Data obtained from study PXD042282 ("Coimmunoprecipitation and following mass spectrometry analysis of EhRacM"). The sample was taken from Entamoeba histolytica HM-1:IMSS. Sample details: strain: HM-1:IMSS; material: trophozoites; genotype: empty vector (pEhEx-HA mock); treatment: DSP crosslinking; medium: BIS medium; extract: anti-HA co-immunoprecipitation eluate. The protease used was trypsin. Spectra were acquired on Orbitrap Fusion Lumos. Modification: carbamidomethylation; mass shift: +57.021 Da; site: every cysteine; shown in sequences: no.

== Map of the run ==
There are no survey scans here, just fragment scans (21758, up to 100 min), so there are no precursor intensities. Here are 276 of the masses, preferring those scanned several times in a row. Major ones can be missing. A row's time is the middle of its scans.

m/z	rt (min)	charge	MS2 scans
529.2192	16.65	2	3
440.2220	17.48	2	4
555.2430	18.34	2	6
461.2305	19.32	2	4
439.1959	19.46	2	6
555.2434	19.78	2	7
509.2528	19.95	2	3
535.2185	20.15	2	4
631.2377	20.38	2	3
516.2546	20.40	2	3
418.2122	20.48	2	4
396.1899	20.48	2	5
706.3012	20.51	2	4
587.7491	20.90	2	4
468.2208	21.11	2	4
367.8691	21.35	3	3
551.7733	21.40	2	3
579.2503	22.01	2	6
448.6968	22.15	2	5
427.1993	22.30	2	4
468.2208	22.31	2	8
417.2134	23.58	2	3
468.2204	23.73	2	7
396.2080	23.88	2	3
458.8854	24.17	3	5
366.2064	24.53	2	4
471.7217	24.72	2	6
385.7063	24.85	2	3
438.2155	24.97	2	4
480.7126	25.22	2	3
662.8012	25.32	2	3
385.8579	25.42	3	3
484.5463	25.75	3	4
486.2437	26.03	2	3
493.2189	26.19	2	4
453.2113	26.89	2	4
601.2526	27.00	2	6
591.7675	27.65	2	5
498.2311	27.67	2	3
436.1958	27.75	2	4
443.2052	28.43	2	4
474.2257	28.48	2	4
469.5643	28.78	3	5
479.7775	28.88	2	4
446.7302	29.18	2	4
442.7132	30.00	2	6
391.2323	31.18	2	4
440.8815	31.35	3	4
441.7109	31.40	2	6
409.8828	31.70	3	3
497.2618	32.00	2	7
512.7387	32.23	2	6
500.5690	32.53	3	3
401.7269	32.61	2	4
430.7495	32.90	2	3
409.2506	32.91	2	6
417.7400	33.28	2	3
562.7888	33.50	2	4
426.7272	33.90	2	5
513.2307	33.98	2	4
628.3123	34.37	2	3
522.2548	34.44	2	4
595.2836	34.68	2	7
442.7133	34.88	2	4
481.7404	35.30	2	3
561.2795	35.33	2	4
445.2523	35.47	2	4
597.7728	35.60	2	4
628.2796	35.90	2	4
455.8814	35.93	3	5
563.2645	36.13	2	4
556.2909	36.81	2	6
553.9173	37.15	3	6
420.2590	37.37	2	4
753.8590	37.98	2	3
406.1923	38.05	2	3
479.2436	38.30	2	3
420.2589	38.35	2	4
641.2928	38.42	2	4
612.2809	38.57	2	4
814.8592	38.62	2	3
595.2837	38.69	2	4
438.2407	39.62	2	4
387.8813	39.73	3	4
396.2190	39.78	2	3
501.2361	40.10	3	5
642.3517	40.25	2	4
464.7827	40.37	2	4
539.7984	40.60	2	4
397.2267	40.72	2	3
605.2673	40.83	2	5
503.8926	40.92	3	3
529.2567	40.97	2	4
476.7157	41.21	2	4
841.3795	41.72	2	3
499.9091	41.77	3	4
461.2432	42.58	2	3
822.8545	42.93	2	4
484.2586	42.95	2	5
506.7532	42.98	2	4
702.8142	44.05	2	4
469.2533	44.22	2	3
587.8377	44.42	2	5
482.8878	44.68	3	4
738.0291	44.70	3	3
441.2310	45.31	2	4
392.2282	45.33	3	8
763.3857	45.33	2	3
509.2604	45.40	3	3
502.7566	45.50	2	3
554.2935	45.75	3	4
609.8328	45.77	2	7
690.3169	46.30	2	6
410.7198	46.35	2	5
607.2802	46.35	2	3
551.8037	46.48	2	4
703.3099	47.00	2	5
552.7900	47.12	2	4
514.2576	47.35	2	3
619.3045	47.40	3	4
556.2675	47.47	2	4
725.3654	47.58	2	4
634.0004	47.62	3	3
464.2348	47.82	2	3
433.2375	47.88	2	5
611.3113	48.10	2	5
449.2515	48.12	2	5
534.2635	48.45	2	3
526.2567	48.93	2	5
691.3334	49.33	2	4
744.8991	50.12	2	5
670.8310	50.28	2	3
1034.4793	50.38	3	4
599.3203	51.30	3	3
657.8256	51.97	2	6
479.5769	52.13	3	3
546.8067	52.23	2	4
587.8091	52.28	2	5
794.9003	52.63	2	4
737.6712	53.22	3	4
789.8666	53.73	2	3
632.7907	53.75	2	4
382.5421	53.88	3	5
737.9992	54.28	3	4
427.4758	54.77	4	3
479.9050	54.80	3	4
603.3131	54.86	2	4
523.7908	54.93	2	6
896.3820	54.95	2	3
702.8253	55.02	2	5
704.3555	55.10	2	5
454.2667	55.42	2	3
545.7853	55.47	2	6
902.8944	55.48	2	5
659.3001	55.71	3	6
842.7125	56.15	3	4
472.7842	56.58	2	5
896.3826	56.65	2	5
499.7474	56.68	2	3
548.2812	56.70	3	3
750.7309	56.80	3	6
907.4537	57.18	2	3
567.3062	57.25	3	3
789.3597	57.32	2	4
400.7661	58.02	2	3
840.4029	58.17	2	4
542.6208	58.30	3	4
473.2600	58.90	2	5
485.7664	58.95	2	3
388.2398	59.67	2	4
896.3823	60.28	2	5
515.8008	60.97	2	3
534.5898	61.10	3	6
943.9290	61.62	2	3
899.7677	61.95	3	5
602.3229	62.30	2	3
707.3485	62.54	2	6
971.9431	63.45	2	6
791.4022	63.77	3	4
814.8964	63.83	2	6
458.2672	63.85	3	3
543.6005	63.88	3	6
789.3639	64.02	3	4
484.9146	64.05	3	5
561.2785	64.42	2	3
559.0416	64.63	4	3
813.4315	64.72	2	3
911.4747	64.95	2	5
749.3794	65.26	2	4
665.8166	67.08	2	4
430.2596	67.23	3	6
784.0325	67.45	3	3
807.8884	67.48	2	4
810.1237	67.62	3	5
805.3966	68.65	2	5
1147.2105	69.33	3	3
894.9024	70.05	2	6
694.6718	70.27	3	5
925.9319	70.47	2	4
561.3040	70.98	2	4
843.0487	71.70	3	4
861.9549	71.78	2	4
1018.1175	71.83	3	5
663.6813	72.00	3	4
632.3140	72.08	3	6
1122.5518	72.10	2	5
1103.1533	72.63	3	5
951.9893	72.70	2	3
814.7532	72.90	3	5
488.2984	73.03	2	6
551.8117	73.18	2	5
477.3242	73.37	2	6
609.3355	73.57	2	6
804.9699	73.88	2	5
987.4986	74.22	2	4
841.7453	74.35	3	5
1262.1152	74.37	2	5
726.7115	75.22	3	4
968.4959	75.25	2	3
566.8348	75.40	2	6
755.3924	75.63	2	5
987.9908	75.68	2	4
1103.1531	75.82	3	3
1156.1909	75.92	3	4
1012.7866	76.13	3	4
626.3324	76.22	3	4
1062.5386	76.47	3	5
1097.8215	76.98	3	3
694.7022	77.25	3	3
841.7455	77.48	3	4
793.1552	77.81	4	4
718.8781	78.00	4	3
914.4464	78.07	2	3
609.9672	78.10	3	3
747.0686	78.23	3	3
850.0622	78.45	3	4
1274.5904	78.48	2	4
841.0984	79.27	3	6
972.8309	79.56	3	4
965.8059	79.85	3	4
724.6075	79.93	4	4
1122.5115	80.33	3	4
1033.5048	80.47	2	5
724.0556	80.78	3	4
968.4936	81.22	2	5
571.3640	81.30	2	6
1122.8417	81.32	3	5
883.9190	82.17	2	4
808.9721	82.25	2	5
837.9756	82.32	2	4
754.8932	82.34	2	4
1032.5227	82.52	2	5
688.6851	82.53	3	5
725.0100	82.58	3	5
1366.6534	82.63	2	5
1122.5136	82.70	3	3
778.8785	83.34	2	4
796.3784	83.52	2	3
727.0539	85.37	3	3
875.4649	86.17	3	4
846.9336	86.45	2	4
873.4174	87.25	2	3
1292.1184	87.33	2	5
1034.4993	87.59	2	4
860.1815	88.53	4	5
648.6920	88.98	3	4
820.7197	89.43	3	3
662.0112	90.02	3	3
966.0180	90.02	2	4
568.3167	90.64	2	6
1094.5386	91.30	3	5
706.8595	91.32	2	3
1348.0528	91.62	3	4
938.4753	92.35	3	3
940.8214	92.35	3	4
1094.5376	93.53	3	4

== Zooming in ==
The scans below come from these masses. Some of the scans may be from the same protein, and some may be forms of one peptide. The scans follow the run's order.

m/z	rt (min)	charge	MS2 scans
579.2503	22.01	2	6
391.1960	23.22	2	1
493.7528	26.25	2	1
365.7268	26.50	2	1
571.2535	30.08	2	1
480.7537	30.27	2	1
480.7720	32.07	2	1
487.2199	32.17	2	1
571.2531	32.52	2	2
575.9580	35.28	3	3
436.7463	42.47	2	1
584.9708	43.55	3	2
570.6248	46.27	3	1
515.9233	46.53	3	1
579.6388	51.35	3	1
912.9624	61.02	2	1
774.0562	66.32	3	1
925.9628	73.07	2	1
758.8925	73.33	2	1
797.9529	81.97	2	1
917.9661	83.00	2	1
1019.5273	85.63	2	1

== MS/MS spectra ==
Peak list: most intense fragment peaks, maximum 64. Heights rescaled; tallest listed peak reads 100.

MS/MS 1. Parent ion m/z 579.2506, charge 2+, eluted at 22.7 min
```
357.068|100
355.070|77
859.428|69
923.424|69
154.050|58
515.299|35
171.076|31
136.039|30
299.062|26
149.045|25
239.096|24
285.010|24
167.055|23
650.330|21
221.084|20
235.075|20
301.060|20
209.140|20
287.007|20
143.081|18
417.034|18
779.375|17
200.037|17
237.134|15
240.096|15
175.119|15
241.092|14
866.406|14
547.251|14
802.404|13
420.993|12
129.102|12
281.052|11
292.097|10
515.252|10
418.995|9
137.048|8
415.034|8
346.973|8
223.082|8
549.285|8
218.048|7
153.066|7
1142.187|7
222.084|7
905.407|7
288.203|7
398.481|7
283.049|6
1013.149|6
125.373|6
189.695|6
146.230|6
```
What each peak is:
b2-CH4SO: 171.076
y1: 175.119
b2: 235.075
y2: 288.203
b3: 292.097
prec-CH4SO++: 547.251
y4: 549.285
y5: 650.330
y6: 779.375
y7-CH4SO: 802.404
y8-CH4SO: 859.428
y7: 866.406
y8: 923.424
Peptide matches:
1) SM[Oxidation]GSETM[Oxidation]NIR	very high
Protein: C2 domain protein, putative (EHI_015290, C4M0W7)

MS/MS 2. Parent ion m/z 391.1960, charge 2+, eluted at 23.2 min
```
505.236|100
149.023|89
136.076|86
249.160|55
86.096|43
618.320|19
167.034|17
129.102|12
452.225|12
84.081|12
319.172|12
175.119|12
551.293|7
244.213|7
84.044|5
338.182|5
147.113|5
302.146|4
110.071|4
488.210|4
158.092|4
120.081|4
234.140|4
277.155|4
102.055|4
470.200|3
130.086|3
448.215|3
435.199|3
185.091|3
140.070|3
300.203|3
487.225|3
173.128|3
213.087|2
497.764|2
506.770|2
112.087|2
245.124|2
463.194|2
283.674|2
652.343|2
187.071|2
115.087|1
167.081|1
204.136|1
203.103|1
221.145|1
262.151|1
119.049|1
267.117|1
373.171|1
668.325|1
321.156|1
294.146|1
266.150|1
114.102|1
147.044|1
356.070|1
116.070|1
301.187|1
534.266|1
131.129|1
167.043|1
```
What each peak is:
E-H2O immonium: 84.044
L/I immonium: 86.096
E immonium: 102.055
R-NH3 immonium: 112.087
Y immonium: 136.076
y1-NH3: 158.092
y1: 175.119
internal GE: 187.071
y2-NH3: 245.124
a2: 249.160
y2: 262.151
b2: 277.155
y3-NH3: 302.146
y3: 319.172
y4: 448.215
y5-H2O: 487.225
y5-NH3: 488.210
y5: 505.236
y6: 618.320
Peptide matches:
1) YIGEGSR	very high
Protein: 26S protease regulatory subunit, putative (EHI_185410, C4M8D7)

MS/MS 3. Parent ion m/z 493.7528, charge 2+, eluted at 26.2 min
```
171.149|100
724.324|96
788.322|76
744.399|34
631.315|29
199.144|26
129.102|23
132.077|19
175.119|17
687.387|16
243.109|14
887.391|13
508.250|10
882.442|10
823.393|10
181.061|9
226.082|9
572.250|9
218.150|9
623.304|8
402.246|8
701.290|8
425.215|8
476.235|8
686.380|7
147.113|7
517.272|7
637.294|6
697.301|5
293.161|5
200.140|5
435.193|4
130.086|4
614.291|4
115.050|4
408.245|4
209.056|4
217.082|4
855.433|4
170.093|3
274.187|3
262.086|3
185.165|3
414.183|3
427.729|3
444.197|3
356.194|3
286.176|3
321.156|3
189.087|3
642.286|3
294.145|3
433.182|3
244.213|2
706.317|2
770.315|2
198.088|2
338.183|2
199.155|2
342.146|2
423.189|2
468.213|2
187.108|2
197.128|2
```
What each peak is:
y1: 175.119
b2-NH3: 226.082
b2: 243.109
y2: 274.187
b3-H2O: 338.183
b3: 356.194
y3: 402.246
y7-H2O++: 427.729
y4: 517.272
y5-NH3: 614.291
y5: 631.315
y6: 744.399
y7-NH3: 855.433
Peptide matches:
1) NQLNDQVR	very high
Protein: 26S protease regulatory subunit, putative (EHI_185410, C4M8D7)

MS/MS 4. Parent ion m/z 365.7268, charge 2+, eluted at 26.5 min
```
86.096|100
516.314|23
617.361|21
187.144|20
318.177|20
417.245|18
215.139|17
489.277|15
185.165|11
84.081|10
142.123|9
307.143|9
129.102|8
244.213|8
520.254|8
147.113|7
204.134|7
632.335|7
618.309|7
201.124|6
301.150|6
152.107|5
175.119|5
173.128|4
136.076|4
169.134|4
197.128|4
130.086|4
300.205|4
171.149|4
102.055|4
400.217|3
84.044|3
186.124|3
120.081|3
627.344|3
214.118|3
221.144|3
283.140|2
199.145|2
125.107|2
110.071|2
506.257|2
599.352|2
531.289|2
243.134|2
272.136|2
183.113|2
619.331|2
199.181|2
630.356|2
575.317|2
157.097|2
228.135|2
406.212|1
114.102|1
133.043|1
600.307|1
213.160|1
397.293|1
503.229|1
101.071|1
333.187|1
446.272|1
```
What each peak is:
K-NH3 immonium: 84.081
L/I immonium: 86.096
y1-H2O: 129.102
y1-NH3: 130.086
y1: 147.113
internal VV-CO: 171.149
internal TV-CO: 173.128
internal TV-H2O: 183.113
y2-H2O: 186.124
a2: 187.144
b2-H2O: 197.128
internal VV: 199.145
internal TV: 201.124
y2: 204.134
internal VN: 214.118
b2: 215.139
y3-NH3: 301.150
y3: 318.177
y4-NH3: 400.217
y4: 417.245
y5: 516.314
y6-H2O: 599.352
y6: 617.361
Peptide matches:
1) LTVVNGK	very high
Protein: C2 domain protein, putative (EHI_015290, C4M0W7)
Further peaks fit a co-eluting peptide: VGELTGR, 2+, precursor 366.21. Ions: b2 157.097, y1 175.119, y3 333.187, y4 446.272, y5 575.317, y6 632.335

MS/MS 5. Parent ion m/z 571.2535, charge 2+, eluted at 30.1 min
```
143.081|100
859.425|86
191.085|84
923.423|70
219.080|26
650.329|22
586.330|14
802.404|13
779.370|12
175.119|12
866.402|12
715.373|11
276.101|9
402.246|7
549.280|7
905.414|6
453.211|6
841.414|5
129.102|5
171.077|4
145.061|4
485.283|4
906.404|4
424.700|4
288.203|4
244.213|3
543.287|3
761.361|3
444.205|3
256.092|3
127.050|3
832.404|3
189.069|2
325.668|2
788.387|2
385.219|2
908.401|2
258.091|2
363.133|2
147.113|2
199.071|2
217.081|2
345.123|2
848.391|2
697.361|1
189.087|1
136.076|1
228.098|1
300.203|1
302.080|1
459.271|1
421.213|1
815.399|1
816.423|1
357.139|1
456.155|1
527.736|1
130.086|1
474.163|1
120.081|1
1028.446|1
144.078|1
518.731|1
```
Against scan 1, this peptide measures about 15.99 Da lighter. The peaks in common include scan 1's y1, y2, y4, y5, y6, y7 and y8. Shifted by that mass: scan 1's b2 to 219.080, b3 to 276.101.
What each peak is:
internal GS-H2O: 127.050
internal GS: 145.061
y1: 175.119
internal MG: 189.069
internal SE-CO: 189.087
a2: 191.085
internal SE-H2O: 199.071
internal SE: 217.081
b2: 219.080
b3-H2O: 258.091
b3: 276.101
y2: 288.203
y5++: 325.668
b4-H2O: 345.123
b4: 363.133
y3-NH3: 385.219
y3: 402.246
y7-H2O++: 424.700
y8-H2O++: 453.211
b5-H2O: 474.163
y4-CH4SO: 485.283
y9-H2O++: 518.731
y9++: 527.736
y4: 549.280
y5-CH4SO: 586.330
y5: 650.329
y6-CH4SO: 715.373
y6-H2O: 761.361
y6: 779.370
y7-CH4SO: 802.404
y7-H2O: 848.391
y8-CH4SO: 859.425
y7: 866.402
y8-H2O: 905.414
y8-NH3: 906.404
y8: 923.423
Peptide matches:
1) SMGSETM[Oxidation]NIR	very high
Protein: C2 domain protein, putative (EHI_015290, C4M0W7)

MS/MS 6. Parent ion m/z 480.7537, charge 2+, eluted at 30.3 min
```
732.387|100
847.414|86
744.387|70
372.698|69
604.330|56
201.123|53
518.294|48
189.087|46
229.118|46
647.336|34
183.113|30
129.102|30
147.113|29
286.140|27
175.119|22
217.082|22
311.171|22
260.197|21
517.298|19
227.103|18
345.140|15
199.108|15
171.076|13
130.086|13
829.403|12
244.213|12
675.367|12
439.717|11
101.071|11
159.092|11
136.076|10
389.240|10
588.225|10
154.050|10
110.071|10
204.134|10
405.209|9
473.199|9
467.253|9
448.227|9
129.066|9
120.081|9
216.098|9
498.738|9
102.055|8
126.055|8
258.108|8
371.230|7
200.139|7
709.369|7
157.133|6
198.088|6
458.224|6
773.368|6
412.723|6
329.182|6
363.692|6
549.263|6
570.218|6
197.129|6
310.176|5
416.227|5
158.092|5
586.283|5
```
What each peak is:
internal GA-CO: 101.071
E immonium: 102.055
internal GA: 129.066
y1-H2O: 129.102
y1-NH3: 130.086
y1: 147.113
internal GAS-H2O: 198.088
a2: 201.123
internal GAS: 216.098
b2: 229.118
internal GAE: 258.108
y2: 260.197
b3: 286.140
y7-H2O++: 329.182
internal SGAE: 345.140
y3-H2O: 371.230
y3: 389.240
y5: 517.298
y6: 604.330
y7: 675.367
y8: 732.387
y9-H2O: 829.403
y9: 847.414
Peptide matches:
1) LDGASGAEIK	very high
Protein: 26S protease regulatory subunit, putative (EHI_185410, C4M8D7)
Further peaks fit a co-eluting peptide: SEPELTER, 2+, precursor 480.74. Ions: y1 175.119, b2 217.082, y3 405.209, y4 518.294, y5 647.336, y6 744.387

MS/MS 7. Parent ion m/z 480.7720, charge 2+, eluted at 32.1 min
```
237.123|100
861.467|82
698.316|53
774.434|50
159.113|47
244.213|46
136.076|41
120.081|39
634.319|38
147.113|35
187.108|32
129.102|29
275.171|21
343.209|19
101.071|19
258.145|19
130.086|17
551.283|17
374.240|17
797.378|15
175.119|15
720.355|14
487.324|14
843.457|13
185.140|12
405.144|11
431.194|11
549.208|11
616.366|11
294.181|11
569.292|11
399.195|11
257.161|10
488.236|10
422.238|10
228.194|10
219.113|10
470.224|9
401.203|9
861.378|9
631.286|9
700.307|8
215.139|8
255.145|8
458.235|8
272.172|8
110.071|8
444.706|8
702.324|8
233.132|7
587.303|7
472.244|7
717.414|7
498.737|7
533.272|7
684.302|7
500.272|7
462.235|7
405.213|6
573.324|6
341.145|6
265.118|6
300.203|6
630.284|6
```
What each peak is:
Q immonium: 101.071
y1-H2O: 129.102
y1-NH3: 130.086
y1: 147.113
a2: 159.113
b2: 187.108
y2-H2O: 257.161
y2-NH3: 258.145
y2: 275.171
y3: 374.240
internal GTEL: 401.203
y4: 487.324
b6-H2O: 569.292
b6: 587.303
y5: 616.366
y6: 717.414
y7: 774.434
y8-H2O: 843.457
y8: 861.467
Peptide matches:
1) VSGTELVQK	very high
Protein: 26S protease regulatory subunit, putative (EHI_185410, C4M8D7)
Further peaks fit a co-eluting peptide: TYM[Oxidation]EQFK, 2+, precursor 481.72. Ions: b2 265.118, y2 294.181, y3 422.238, y4 551.283, y5 698.316, y6 861.378

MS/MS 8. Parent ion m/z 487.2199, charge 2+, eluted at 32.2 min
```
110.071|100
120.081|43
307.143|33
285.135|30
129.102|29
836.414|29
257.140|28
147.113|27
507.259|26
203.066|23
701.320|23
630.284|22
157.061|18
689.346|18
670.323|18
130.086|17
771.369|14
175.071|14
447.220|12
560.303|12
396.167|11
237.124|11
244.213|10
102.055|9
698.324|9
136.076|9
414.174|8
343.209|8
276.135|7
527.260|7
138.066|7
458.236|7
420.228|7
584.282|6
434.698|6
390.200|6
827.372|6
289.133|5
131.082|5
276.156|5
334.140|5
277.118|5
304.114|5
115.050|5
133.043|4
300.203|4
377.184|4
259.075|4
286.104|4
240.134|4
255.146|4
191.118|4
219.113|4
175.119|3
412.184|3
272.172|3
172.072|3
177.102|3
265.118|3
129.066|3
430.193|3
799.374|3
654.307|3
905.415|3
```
What each peak is:
y1-H2O: 129.102
y1-NH3: 130.086
C(cam) immonium: 133.043
Y immonium: 136.076
y1: 147.113
a2: 175.071
b2: 203.066
b3-H2O: 286.104
y2-H2O: 289.133
b3: 304.114
y2: 307.143
y6-H2O++: 377.184
y3: 420.228
y7-H2O++: 434.698
y4: 507.259
y5: 670.323
y6: 771.369
Peptide matches:
1) SDTYSICK	very high
Protein: 26S protease regulatory subunit, putative (EHI_185410, C4M8D7)
Further peaks fit a co-eluting peptide: HFELGNEK, 2+, precursor 487.24. Ions: y2 276.156, b2 285.135, y3 390.200, b3 414.174, y4 447.220, b4 527.260, y5 560.303, b5 584.282, y6 689.346, b6 698.324, b7 827.372, y7 836.414

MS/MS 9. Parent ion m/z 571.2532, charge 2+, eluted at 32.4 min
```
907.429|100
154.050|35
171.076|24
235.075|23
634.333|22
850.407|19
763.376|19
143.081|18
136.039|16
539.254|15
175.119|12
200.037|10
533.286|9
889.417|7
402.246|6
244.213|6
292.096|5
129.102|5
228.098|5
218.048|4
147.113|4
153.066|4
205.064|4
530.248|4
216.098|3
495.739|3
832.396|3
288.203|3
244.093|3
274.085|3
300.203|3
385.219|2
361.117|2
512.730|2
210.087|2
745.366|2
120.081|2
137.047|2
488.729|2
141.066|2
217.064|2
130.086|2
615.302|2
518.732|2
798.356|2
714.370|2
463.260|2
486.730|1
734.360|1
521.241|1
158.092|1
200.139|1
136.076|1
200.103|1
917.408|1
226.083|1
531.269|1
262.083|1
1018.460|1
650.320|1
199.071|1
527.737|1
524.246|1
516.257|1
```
The same precursor as scan 5, but 2 min later. A modification may sit on another residue here, which would move the fragments between the two sites. The peaks in common include scan 5's y1, y2, y3 and y9++.
What each peak is:
y1-NH3: 158.092
b2-CH4SO: 171.076
y1: 175.119
internal M[Oxidation]G: 205.064
b2-H2O: 217.064
b3-CH4SO: 228.098
b2: 235.075
b3-H2O: 274.085
y2: 288.203
b3: 292.096
b4-H2O: 361.117
y3-NH3: 385.219
y3: 402.246
y9-CH4SO++: 495.739
y4-NH3: 516.257
y9-H2O++: 518.732
y9++: 527.737
y4: 533.286
prec-CH4SO++: 539.254
y5: 634.333
y6-H2O: 745.366
y6: 763.376
y7-H2O: 832.396
y7: 850.407
y8-H2O: 889.417
y8: 907.429
Peptide matches:
1) SM[Oxidation]GSETMNIR	very high
Protein: C2 domain protein, putative (EHI_015290, C4M0W7)

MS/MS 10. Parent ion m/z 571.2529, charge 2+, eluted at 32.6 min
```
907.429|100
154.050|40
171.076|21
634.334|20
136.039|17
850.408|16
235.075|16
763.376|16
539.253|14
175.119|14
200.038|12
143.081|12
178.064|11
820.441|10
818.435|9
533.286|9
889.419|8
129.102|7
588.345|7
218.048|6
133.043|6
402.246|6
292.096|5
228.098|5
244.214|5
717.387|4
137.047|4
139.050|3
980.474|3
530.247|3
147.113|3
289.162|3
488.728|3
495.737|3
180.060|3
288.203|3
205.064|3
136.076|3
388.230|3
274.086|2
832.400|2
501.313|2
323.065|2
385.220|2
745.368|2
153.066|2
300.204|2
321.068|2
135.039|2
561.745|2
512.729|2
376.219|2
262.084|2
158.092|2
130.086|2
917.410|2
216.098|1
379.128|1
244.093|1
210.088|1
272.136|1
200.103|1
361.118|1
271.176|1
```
The same precursor as scan 9 and at about the same time. Shared peaks include that scan's y1, y2, y3, y4, y5, y6, y7 and y8.
What each peak is:
y1-NH3: 158.092
b2-CH4SO: 171.076
y1: 175.119
internal M[Oxidation]G: 205.064
b3-CH4SO: 228.098
b2: 235.075
y2-NH3: 271.176
b3-H2O: 274.086
y2: 288.203
b3: 292.096
b4-H2O: 361.118
b4: 379.128
y3-NH3: 385.220
y3: 402.246
y4: 533.286
prec-CH4SO++: 539.253
y5: 634.334
y6-H2O: 745.368
y6: 763.376
y7-H2O: 832.400
y7: 850.408
y8-H2O: 889.419
y8: 907.429
Peptide matches:
1) SM[Oxidation]GSETMNIR	very high
Protein: C2 domain protein, putative (EHI_015290, C4M0W7)

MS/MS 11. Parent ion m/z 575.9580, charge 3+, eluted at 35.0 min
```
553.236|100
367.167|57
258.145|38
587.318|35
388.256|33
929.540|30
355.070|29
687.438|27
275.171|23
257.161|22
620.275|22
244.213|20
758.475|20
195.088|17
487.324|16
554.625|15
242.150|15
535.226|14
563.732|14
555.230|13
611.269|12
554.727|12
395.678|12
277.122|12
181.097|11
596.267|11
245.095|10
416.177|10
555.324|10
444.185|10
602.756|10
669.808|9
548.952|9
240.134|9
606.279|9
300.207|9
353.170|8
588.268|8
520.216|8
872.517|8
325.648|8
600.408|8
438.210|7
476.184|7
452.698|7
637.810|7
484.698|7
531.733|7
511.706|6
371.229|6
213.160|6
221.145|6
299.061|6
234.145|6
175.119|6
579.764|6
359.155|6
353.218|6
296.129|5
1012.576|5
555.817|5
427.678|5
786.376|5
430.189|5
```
What each peak is:
b2: 195.088
internal LV: 213.160
internal LQ: 242.150
internal PM[Oxidation]: 245.095
y2-H2O: 257.161
y2-NH3: 258.145
y2: 275.171
b5++: 277.122
b6++: 325.648
internal KDD: 359.155
y3-NH3: 371.229
y3: 388.256
internal GKDD: 416.177
b8++: 427.678
b4: 438.210
b9-NH3++: 476.184
b9++: 484.698
y4: 487.324
b10-NH3++: 511.706
b10++: 520.216
b5-H2O: 535.226
b5: 553.236
prec-CH4SO+++: 554.625
b11-H2O++: 554.727
b11-H2O++ isotope: 555.230
b11++: 563.732
y11++: 587.318
y5: 600.408
b12-H2O++: 611.269
b12++: 620.275
b13++: 669.808
y6: 687.438
y7: 758.475
y8: 872.517
y9: 929.540
y10-CH4SO: 1012.576
Peptide matches:
1) HGKDDPM[Oxidation]GNASLVLQK	very high
Protein: C2 domain protein, putative (EHI_015290, C4M0W7)

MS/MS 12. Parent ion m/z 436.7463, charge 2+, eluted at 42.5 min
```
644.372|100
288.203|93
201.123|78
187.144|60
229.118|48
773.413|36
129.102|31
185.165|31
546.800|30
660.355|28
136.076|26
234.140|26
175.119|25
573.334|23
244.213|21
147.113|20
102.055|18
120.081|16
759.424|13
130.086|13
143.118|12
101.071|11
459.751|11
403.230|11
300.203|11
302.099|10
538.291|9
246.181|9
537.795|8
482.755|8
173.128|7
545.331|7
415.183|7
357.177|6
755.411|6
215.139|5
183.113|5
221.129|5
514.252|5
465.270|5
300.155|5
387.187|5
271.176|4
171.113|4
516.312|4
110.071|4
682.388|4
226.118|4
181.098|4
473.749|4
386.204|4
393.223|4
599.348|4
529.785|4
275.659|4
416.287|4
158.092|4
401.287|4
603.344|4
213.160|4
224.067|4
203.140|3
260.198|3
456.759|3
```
What each peak is:
E immonium: 102.055
internal GI-CO: 143.118
y1-NH3: 158.092
internal GI: 171.113
y1: 175.119
a2: 201.123
b2: 229.118
y2-NH3: 271.176
y2: 288.203
b3: 300.155
b4: 357.177
y3-NH3: 386.204
y3: 403.230
y4: 516.312
y5: 573.334
y6: 644.372
y7-H2O: 755.411
y7: 773.413
Peptide matches:
1) VEAGIDIR	very high
Protein: 26S protease regulatory subunit, putative (EHI_185410, C4M8D7)
Further peaks fit a co-eluting peptide: LVDEGLVK, 2+, precursor 436.76. Ions: y1 147.113, b2 213.160, y2 246.181, y4 416.287, b5 514.252, y5 545.331, y6 660.355, y7 759.424

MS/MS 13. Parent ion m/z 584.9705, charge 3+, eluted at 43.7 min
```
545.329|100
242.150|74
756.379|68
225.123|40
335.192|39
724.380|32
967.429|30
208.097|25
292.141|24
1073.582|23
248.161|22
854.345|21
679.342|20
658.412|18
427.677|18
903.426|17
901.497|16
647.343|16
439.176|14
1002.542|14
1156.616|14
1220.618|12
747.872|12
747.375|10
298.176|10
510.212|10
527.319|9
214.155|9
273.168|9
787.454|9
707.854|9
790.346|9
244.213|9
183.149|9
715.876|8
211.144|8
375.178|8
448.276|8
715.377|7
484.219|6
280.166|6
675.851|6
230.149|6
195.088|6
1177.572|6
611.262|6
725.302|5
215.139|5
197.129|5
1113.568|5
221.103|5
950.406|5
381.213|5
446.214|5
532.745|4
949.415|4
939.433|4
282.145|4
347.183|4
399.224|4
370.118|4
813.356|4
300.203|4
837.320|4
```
What each peak is:
internal LP-CO: 183.149
internal GH: 195.088
internal LP: 211.144
a2: 214.155
b2-NH3: 225.123
y2-H2O: 230.149
b2: 242.150
y2: 248.161
y5++: 273.168
internal PLS-H2O: 280.166
internal PGH: 292.141
internal PLS: 298.176
y3: 335.192
internal PLST: 399.224
internal PGHM[Oxidation]: 439.176
y4: 448.276
internal PGHM[Oxidation]A: 510.212
y5-H2O: 527.319
y5: 545.329
internal PGHM[Oxidation]AT: 611.262
y12-CH4SO++: 647.343
y6: 658.412
y13-CH4SO++: 675.851
y12++: 679.342
y13++: 707.854
y14-CH4SO++: 724.380
y14-H2O++: 747.375
y14-NH3++: 747.872
y14++: 756.379
y7: 787.454
y8: 901.497
b9-NH3: 949.415
y9: 1002.542
y10: 1073.582
y11-CH4SO: 1156.616
y11: 1220.618
Peptide matches:
1) LQPGHM[Oxidation]ATNELPLSTK	very high
Protein: C2 domain protein, putative (EHI_015290, C4M0W7)

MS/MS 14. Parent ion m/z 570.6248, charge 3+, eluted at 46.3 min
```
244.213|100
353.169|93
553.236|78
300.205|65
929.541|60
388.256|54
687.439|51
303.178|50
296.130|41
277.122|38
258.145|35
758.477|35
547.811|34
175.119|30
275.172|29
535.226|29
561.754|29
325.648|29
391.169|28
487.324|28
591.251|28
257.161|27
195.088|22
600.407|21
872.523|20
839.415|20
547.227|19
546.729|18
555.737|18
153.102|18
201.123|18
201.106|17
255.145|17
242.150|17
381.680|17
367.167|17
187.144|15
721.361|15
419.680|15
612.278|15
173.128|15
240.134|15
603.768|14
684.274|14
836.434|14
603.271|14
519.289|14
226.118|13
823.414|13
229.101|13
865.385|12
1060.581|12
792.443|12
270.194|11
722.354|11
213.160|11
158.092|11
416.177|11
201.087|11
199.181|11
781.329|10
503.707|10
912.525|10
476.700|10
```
Against scan 11, the neutral mass is about 16.00 Da lighter. The peaks in common include scan 11's y2, y3, y4, y5, y6, y7, y8 and y9. Shifted by that mass, divided by the ion's charge: that scan's b8++ to 419.680, b9++ to 476.700, b11++ to 555.737, b12++ to 612.278.
What each peak is:
internal SL-CO: 173.128
b2: 195.088
internal PM-CO: 201.106
internal SL: 201.123
internal LV: 213.160
internal PM: 229.101
internal LQ: 242.150
y2-H2O: 257.161
y2-NH3: 258.145
y2: 275.172
b5++: 277.122
b6++: 325.648
y3: 388.256
b7++: 391.169
internal GKDD: 416.177
b8++: 419.680
b9++: 476.700
y4: 487.324
b10-NH3++: 503.707
b5-H2O: 535.226
b11-H2O++: 546.729
b11-NH3++: 547.227
b5: 553.236
b11++: 555.737
y5: 600.407
b12-H2O++: 603.271
b12-NH3++: 603.768
b12++: 612.278
y6: 687.439
y7: 758.477
b7: 781.329
y8: 872.523
y9: 929.541
y10: 1060.581
Peptide matches:
1) HGKDDPMGNASLVLQK	very high
Protein: C2 domain protein, putative (EHI_015290, C4M0W7)

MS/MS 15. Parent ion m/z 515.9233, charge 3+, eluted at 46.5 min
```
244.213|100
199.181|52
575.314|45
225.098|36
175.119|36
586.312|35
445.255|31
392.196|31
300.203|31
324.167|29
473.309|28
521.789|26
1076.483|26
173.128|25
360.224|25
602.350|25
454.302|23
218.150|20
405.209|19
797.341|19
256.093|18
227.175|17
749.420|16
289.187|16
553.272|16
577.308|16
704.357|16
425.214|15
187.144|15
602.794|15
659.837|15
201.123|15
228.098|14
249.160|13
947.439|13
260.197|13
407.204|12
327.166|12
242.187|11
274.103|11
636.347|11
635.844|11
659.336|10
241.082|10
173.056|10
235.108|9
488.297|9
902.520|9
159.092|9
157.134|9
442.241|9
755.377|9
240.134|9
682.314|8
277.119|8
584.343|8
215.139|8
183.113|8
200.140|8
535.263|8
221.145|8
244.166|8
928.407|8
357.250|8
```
What each peak is:
y2-H2O: 200.140
y2-NH3: 201.123
y2: 218.150
b2: 225.098
y3: 289.187
b3: 324.167
y4: 360.224
b4-H2O: 407.204
b4: 425.214
y5: 473.309
b5-H2O: 535.263
b5: 553.272
y6-H2O: 584.343
y6: 602.350
y11-H2O++: 602.794
b6: 682.314
y7: 749.420
b7: 797.341
Peptide matches:
1) SHVTQEDFELAAAK	very high
Protein: 26S protease regulatory subunit, putative (EHI_185410, C4M8D7)
Further peaks fit a co-eluting peptide: LLLKENEEGLTER, 3+, precursor 515.28. Ions: y1 175.119, b2 227.175, y3 405.209, y5 575.314, y6 704.357, y8 947.439, y9 1076.483

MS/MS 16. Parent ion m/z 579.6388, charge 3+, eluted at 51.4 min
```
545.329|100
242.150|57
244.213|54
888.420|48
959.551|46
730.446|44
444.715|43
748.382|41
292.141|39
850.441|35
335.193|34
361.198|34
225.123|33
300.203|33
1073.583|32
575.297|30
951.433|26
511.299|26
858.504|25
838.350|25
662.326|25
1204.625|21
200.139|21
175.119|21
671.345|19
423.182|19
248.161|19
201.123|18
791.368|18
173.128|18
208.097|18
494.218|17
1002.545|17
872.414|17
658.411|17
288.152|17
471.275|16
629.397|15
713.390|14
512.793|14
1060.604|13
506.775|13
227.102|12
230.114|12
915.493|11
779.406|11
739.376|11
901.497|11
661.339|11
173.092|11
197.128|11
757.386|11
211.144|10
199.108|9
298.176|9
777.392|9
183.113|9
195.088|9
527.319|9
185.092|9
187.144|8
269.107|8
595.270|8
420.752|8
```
Relative to scan 13, the neutral mass is about 16.00 Da lighter. The peaks in common include scan 13's b2, y2, y3, y5, y6, y8, y9 and y10. Moved by the same mass, divided by the ion's charge: scan 13's y11 to 1204.625, y12++ to 671.345, y14++ to 748.382.
What each peak is:
b2-NH3: 225.123
b2: 242.150
y2: 248.161
internal PGH: 292.141
internal PLS: 298.176
y3: 335.193
internal PGHM: 423.182
internal PGHMA: 494.218
y5-H2O: 527.319
y5: 545.329
y6: 658.411
y12++: 671.345
y14-H2O++: 739.376
y14++: 748.382
y8: 901.497
y9: 1002.545
y10: 1073.583
y11: 1204.625
Peptide matches:
1) LQPGHMATNELPLSTK	very high
Protein: C2 domain protein, putative (EHI_015290, C4M0W7)
Further peaks fit a co-eluting peptide: VTTQTDILIR, 2+, precursor 580.34. Ions: y1 175.119, b2 201.123, y5 629.397, y6 730.446, y7 858.504, y8 959.551, y9 1060.604

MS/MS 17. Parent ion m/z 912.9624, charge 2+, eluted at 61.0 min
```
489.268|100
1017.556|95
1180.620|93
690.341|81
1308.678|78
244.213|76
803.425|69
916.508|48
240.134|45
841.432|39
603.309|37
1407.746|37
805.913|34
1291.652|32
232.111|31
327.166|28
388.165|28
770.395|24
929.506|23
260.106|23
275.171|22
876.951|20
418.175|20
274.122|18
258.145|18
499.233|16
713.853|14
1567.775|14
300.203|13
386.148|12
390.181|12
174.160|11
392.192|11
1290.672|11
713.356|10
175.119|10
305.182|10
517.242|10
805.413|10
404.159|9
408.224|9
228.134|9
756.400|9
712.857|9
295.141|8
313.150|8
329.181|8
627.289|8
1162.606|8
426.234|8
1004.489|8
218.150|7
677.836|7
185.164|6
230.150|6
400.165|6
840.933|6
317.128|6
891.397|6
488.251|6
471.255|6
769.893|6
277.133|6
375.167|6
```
What each peak is:
y2: 218.150
internal VQ: 228.134
a3: 230.150
internal CV-CO: 232.111
b3-H2O: 240.134
b3: 258.145
internal CV: 260.106
internal IC: 274.122
y3: 305.182
internal CVQ: 388.165
a4: 390.181
b4-H2O: 400.165
b4: 418.175
y5-H2O: 471.255
y5: 489.268
b5-H2O: 499.233
b5: 517.242
y6: 603.309
b6-H2O: 627.289
y7: 690.341
y8: 803.425
y15++: 840.933
b8-H2O: 891.397
y9: 916.508
b9-H2O: 1004.489
y10: 1017.556
y11-H2O: 1162.606
y11: 1180.620
y12-H2O: 1290.672
y12-NH3: 1291.652
y12: 1308.678
y13: 1407.746
y14: 1567.775
Peptide matches:
1) GSICVQYTIISNPSSAK	very high
Protein: C2 domain protein, putative (EHI_015290, C4M0W7)

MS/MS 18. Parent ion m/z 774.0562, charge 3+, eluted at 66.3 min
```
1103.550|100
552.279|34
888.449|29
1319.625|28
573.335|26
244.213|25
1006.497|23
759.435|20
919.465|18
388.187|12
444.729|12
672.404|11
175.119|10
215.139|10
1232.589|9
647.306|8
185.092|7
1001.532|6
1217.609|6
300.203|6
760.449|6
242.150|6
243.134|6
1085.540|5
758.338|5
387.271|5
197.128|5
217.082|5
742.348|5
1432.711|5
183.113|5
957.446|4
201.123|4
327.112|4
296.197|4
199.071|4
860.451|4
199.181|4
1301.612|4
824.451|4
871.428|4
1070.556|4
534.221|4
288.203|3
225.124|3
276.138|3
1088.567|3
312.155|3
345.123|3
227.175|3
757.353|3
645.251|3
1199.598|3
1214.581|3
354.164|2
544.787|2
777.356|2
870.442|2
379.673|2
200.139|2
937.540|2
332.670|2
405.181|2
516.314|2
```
What each peak is:
y1: 175.119
internal LS-H2O: 183.113
internal PS: 185.092
internal SE-H2O: 199.071
internal LL-CO: 199.181
internal LS: 201.123
internal EL-CO: 215.139
internal SE: 217.082
internal EL-H2O: 225.124
internal LL: 227.175
internal LQ: 242.150
internal EL: 243.134
b2: 276.138
y2: 288.203
internal PSC-H2O: 327.112
internal PSC: 345.123
b6-NH3++: 379.673
y3: 387.271
b6++: 388.187
b3: 405.181
b7++: 444.729
y4: 516.314
b4: 534.221
b9++: 544.787
y10++: 552.279
y5: 573.335
b5: 647.306
y6: 672.404
b6-H2O: 757.353
b6-NH3: 758.338
y7: 759.435
b7-CH4SO: 824.451
a7: 860.451
b7-H2O: 870.442
b7-NH3: 871.428
b7: 888.449
y8: 919.465
b8-CH4SO: 937.540
b8: 1001.532
y9: 1006.497
b9-H2O: 1070.556
y10-H2O: 1085.540
b9: 1088.567
y10: 1103.550
b10-H2O: 1199.598
y11-H2O: 1214.581
b10: 1217.609
y11: 1232.589
y12-H2O: 1301.612
y12: 1319.625
y13: 1432.711
Peptide matches:
1) M[Oxidation]KEELQLLSEPSCSVGEVIR	very high
Protein: 26S protease regulatory subunit, putative (EHI_185410, C4M8D7)

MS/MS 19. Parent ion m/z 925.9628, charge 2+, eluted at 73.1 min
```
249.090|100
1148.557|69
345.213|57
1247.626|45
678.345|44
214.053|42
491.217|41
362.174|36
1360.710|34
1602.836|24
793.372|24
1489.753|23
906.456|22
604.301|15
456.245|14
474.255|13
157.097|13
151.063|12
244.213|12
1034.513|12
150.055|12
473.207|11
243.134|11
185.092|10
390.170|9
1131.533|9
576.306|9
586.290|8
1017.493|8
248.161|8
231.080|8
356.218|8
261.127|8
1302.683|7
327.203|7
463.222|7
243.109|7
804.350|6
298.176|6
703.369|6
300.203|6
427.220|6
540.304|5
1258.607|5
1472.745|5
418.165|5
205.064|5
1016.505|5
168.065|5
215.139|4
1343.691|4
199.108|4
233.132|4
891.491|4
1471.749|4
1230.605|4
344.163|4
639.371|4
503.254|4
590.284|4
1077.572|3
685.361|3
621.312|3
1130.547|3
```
What each peak is:
b2-CH4SO: 185.092
internal PT: 199.108
internal LE-CO: 215.139
b2-H2O: 231.080
internal M[Oxidation]L-CO: 233.132
internal NQ: 243.109
internal LE: 243.134
y2: 248.161
b2: 249.090
internal M[Oxidation]L: 261.127
b3-CH4SO: 298.176
y3-H2O: 327.203
b3-H2O: 344.163
y3: 345.213
internal LEL: 356.218
b3: 362.174
internal M[Oxidation]LE: 390.170
b4-CH4SO: 427.220
y4-H2O: 456.245
a4: 463.222
b4-H2O: 473.207
y4: 474.255
b4: 491.217
internal M[Oxidation]LEL: 503.254
b5-CH4SO: 540.304
a5: 576.306
b5-H2O: 586.290
b5: 604.301
b6-CH4SO: 639.371
y6: 678.345
b6-H2O: 685.361
b6: 703.369
y7: 793.372
y8: 906.456
y9-H2O: 1016.505
y9-NH3: 1017.493
y9: 1034.513
y10-H2O: 1130.547
y10-NH3: 1131.533
y10: 1148.557
b11: 1230.605
y11: 1247.626
y12-NH3: 1343.691
y12: 1360.710
y13-H2O: 1471.749
y13-H2O isotope: 1472.745
y13: 1489.753
y14: 1602.836
Peptide matches:
1) TM[Oxidation]LELVNQLDGFEPTK	very high
Protein: 26S protease regulatory subunit, putative (EHI_185410, C4M8D7)

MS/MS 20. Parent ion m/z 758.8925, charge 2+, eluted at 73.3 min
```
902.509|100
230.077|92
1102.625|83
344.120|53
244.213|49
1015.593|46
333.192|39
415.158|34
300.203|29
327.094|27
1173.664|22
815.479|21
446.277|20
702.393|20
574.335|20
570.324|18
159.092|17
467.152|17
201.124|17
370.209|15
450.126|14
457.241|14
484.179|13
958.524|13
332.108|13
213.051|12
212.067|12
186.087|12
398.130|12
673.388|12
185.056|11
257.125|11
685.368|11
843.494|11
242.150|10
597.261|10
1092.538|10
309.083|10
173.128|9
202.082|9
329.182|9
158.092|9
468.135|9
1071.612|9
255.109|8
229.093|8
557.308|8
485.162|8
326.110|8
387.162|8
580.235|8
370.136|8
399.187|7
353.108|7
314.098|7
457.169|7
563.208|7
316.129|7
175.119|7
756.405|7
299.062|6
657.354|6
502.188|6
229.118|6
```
What each peak is:
internal NA-CO: 158.092
W immonium: 159.092
internal SI-CO: 173.128
internal NA: 186.087
internal SI: 201.124
a2: 202.082
b2-H2O: 212.067
b2-NH3: 213.051
internal NN: 229.093
b2: 230.077
internal LQ: 242.150
internal QQ: 257.125
a3: 316.129
b3-H2O: 326.110
b3-NH3: 327.094
internal SLQ: 329.182
y2: 333.192
b3: 344.120
internal LQQ: 370.209
a4: 387.162
b4-NH3: 398.130
b4: 415.158
y3: 446.277
internal SLQQ: 457.241
b5-H2O: 484.179
b5-NH3: 485.162
b5: 502.188
y4-NH3: 557.308
y4: 574.335
b6-H2O: 597.261
y5-NH3: 685.368
y5: 702.393
y6: 815.479
y7: 902.509
y8: 1015.593
y9: 1102.625
y10: 1173.664
Peptide matches:
1) DNNASISLQQLWK	very high
Protein: 26S protease regulatory subunit, putative (EHI_185410, C4M8D7)

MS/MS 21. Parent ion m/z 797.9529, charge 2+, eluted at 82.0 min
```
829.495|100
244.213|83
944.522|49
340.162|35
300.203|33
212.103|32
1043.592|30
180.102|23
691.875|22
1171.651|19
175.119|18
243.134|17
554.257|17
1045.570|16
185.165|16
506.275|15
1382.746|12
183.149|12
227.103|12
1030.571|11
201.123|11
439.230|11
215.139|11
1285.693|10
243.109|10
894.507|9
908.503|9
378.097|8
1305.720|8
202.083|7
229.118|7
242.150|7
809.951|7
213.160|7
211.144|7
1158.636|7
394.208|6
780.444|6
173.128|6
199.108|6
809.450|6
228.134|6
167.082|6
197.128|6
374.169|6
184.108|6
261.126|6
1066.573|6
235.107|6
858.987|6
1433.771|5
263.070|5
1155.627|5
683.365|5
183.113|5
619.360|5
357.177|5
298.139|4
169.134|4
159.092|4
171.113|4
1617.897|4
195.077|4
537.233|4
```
What each peak is:
y1: 175.119
a2: 185.165
b2: 213.160
internal PNQ: 340.162
internal PNQV: 439.230
y4: 506.275
internal PNQVD: 554.257
y5: 619.360
y12-NH3++: 683.365
y12++: 691.875
y7: 829.495
y8: 944.522
y9: 1043.592
y10: 1171.651
y11: 1285.693
y12: 1382.746
Peptide matches:
1) VLPNQVDPLISLMR	very high
Protein: 26S protease regulatory subunit, putative (EHI_185410, C4M8D7)

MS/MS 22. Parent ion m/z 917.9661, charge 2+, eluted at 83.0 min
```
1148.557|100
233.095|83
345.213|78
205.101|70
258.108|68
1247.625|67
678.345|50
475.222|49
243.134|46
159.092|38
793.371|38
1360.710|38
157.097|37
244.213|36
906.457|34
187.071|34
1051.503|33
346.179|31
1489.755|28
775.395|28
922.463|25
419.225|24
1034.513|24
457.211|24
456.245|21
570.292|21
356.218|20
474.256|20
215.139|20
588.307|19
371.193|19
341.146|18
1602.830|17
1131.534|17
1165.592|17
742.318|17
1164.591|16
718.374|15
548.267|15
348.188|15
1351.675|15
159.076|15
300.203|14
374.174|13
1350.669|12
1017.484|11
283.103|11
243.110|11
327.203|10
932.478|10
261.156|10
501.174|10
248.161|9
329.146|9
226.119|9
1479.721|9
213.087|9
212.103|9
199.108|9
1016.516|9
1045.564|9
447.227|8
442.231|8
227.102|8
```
Relative to scan 19, the neutral mass is about 15.99 Da lighter. The peaks in common include that scan's y7, y8, y9, y10, y11, y12, y13 and y14. Moved by the same mass: scan 19's b2 to 233.095, b3 to 346.179, b4 to 475.222, b5 to 588.307.
What each peak is:
internal PT: 199.108
a2: 205.101
internal LE-CO: 215.139
internal EP: 227.102
b2: 233.095
internal NQ: 243.110
internal LE: 243.134
y2: 248.161
y3-H2O: 327.203
y3: 345.213
b3: 346.179
internal LEL: 356.218
internal MLE: 374.174
a4: 447.227
y4-H2O: 456.245
b4-H2O: 457.211
y4: 474.256
b4: 475.222
b5-H2O: 570.292
b5: 588.307
y6: 678.345
y7: 793.371
y8: 906.457
y9-NH3: 1017.484
y9: 1034.513
y10-NH3: 1131.534
y10: 1148.557
y11: 1247.625
y12: 1360.710
y13: 1489.755
y14: 1602.830
Peptide matches:
1) TMLELVNQLDGFEPTK	very high
Protein: 26S protease regulatory subunit, putative (EHI_185410, C4M8D7)
Further peaks fit a co-eluting peptide: DAAISAGAPENCIQWIEFGGIEASNK, 3+, precursor 916.77. Ions: b2 187.071, b3 258.108, y2 261.156, y3 348.188, b4 371.193, y4 419.225, y5 548.267, y7 718.374, y8 775.395, y9 922.463, y10 1051.503, y11 1164.591, y12 1350.669

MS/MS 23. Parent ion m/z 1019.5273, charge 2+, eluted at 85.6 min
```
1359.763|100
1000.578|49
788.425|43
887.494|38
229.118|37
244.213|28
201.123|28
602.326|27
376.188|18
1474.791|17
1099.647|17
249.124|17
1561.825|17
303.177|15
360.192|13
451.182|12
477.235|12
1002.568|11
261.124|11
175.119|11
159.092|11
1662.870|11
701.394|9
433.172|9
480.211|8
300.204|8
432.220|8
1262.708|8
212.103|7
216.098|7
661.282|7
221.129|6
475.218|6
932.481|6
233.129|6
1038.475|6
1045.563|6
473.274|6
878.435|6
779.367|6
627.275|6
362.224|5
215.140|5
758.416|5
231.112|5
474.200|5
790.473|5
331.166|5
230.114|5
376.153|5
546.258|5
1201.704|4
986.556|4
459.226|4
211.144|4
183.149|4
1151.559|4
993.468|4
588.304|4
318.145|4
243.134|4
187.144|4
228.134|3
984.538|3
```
What each peak is:
y1: 175.119
a2: 201.123
internal IE-CO: 215.140
internal FT-CO: 221.129
b2: 229.118
internal FT-H2O: 231.112
internal PY-CO: 233.129
internal IE: 243.134
internal FT: 249.124
internal PY: 261.124
y2: 303.177
internal PYV: 360.192
internal DPY: 376.153
b3: 376.188
y3: 432.220
internal FTSD: 451.182
b4-H2O: 459.226
internal PYVI: 473.274
internal DPYV: 475.218
b4: 477.235
b5-H2O: 546.258
y5: 602.326
b6-H2O: 661.282
y6: 701.394
y7: 788.425
y8: 887.494
y9: 1000.578
b9: 1038.475
y10: 1099.647
b10: 1151.559
y11: 1262.708
y12: 1359.763
y13: 1474.791
y14: 1561.825
y15: 1662.870
Peptide matches:
1) DLFTSDPYVIVSVGIEQR	very high
Protein: C2 domain protein, putative (EHI_015290, C4M0W7)

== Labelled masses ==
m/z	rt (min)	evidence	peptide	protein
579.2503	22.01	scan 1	SM[Oxidation]GSETM[Oxidation]NIR	C2 domain protein, putative (C4M0W7)
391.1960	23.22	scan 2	YIGEGSR	26S protease regulatory subunit, putative (C4M8D7)
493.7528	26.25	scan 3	NQLNDQVR	26S protease regulatory subunit, putative (C4M8D7)
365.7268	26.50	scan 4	LTVVNGK	C2 domain protein, putative (C4M0W7)
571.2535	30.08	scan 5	SMGSETM[Oxidation]NIR	C2 domain protein, putative (C4M0W7)
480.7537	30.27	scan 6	LDGASGAEIK	26S protease regulatory subunit, putative (C4M8D7)
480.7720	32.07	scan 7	VSGTELVQK	26S protease regulatory subunit, putative (C4M8D7)
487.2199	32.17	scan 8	SDTYSICK	26S protease regulatory subunit, putative (C4M8D7)
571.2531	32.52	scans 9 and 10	SM[Oxidation]GSETMNIR	C2 domain protein, putative (C4M0W7)
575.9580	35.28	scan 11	HGKDDPM[Oxidation]GNASLVLQK	C2 domain protein, putative (C4M0W7)
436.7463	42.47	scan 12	VEAGIDIR	26S protease regulatory subunit, putative (C4M8D7)
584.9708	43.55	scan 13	LQPGHM[Oxidation]ATNELPLSTK	C2 domain protein, putative (C4M0W7)
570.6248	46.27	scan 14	HGKDDPMGNASLVLQK	C2 domain protein, putative (C4M0W7)
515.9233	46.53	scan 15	SHVTQEDFELAAAK	26S protease regulatory subunit, putative (C4M8D7)
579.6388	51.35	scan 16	LQPGHMATNELPLSTK	C2 domain protein, putative (C4M0W7)
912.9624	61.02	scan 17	GSICVQYTIISNPSSAK	C2 domain protein, putative (C4M0W7)
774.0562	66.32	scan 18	M[Oxidation]KEELQLLSEPSCSVGEVIR	26S protease regulatory subunit, putative (C4M8D7)
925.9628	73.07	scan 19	TM[Oxidation]LELVNQLDGFEPTK	26S protease regulatory subunit, putative (C4M8D7)
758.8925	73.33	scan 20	DNNASISLQQLWK	26S protease regulatory subunit, putative (C4M8D7)
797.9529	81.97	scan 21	VLPNQVDPLISLMR	26S protease regulatory subunit, putative (C4M8D7)
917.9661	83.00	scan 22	TMLELVNQLDGFEPTK	26S protease regulatory subunit, putative (C4M8D7)
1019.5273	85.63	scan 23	DLFTSDPYVIVSVGIEQR	C2 domain protein, putative (C4M0W7)

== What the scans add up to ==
- Scans 1, 4, 5, 9, 10, 11, 13, 14, 16, 17 and 23: 6 peptides of C2 domain protein, putative (EHI_015290, C4M0W7). These scans cover residues 25-41, 47-64 and 102-150 of its 281 residues.
- Scans 2, 3, 6, 7, 8, 12, 15, 18, 19, 20, 21 and 22: 11 peptides of 26S protease regulatory subunit, putative (EHI_185410, C4M8D7). These scans cover residues 42-49, 51-70, 91-98, 110-131, 206-221, 264-279, 343-352, 368-381 and 386-398 of its 398 residues.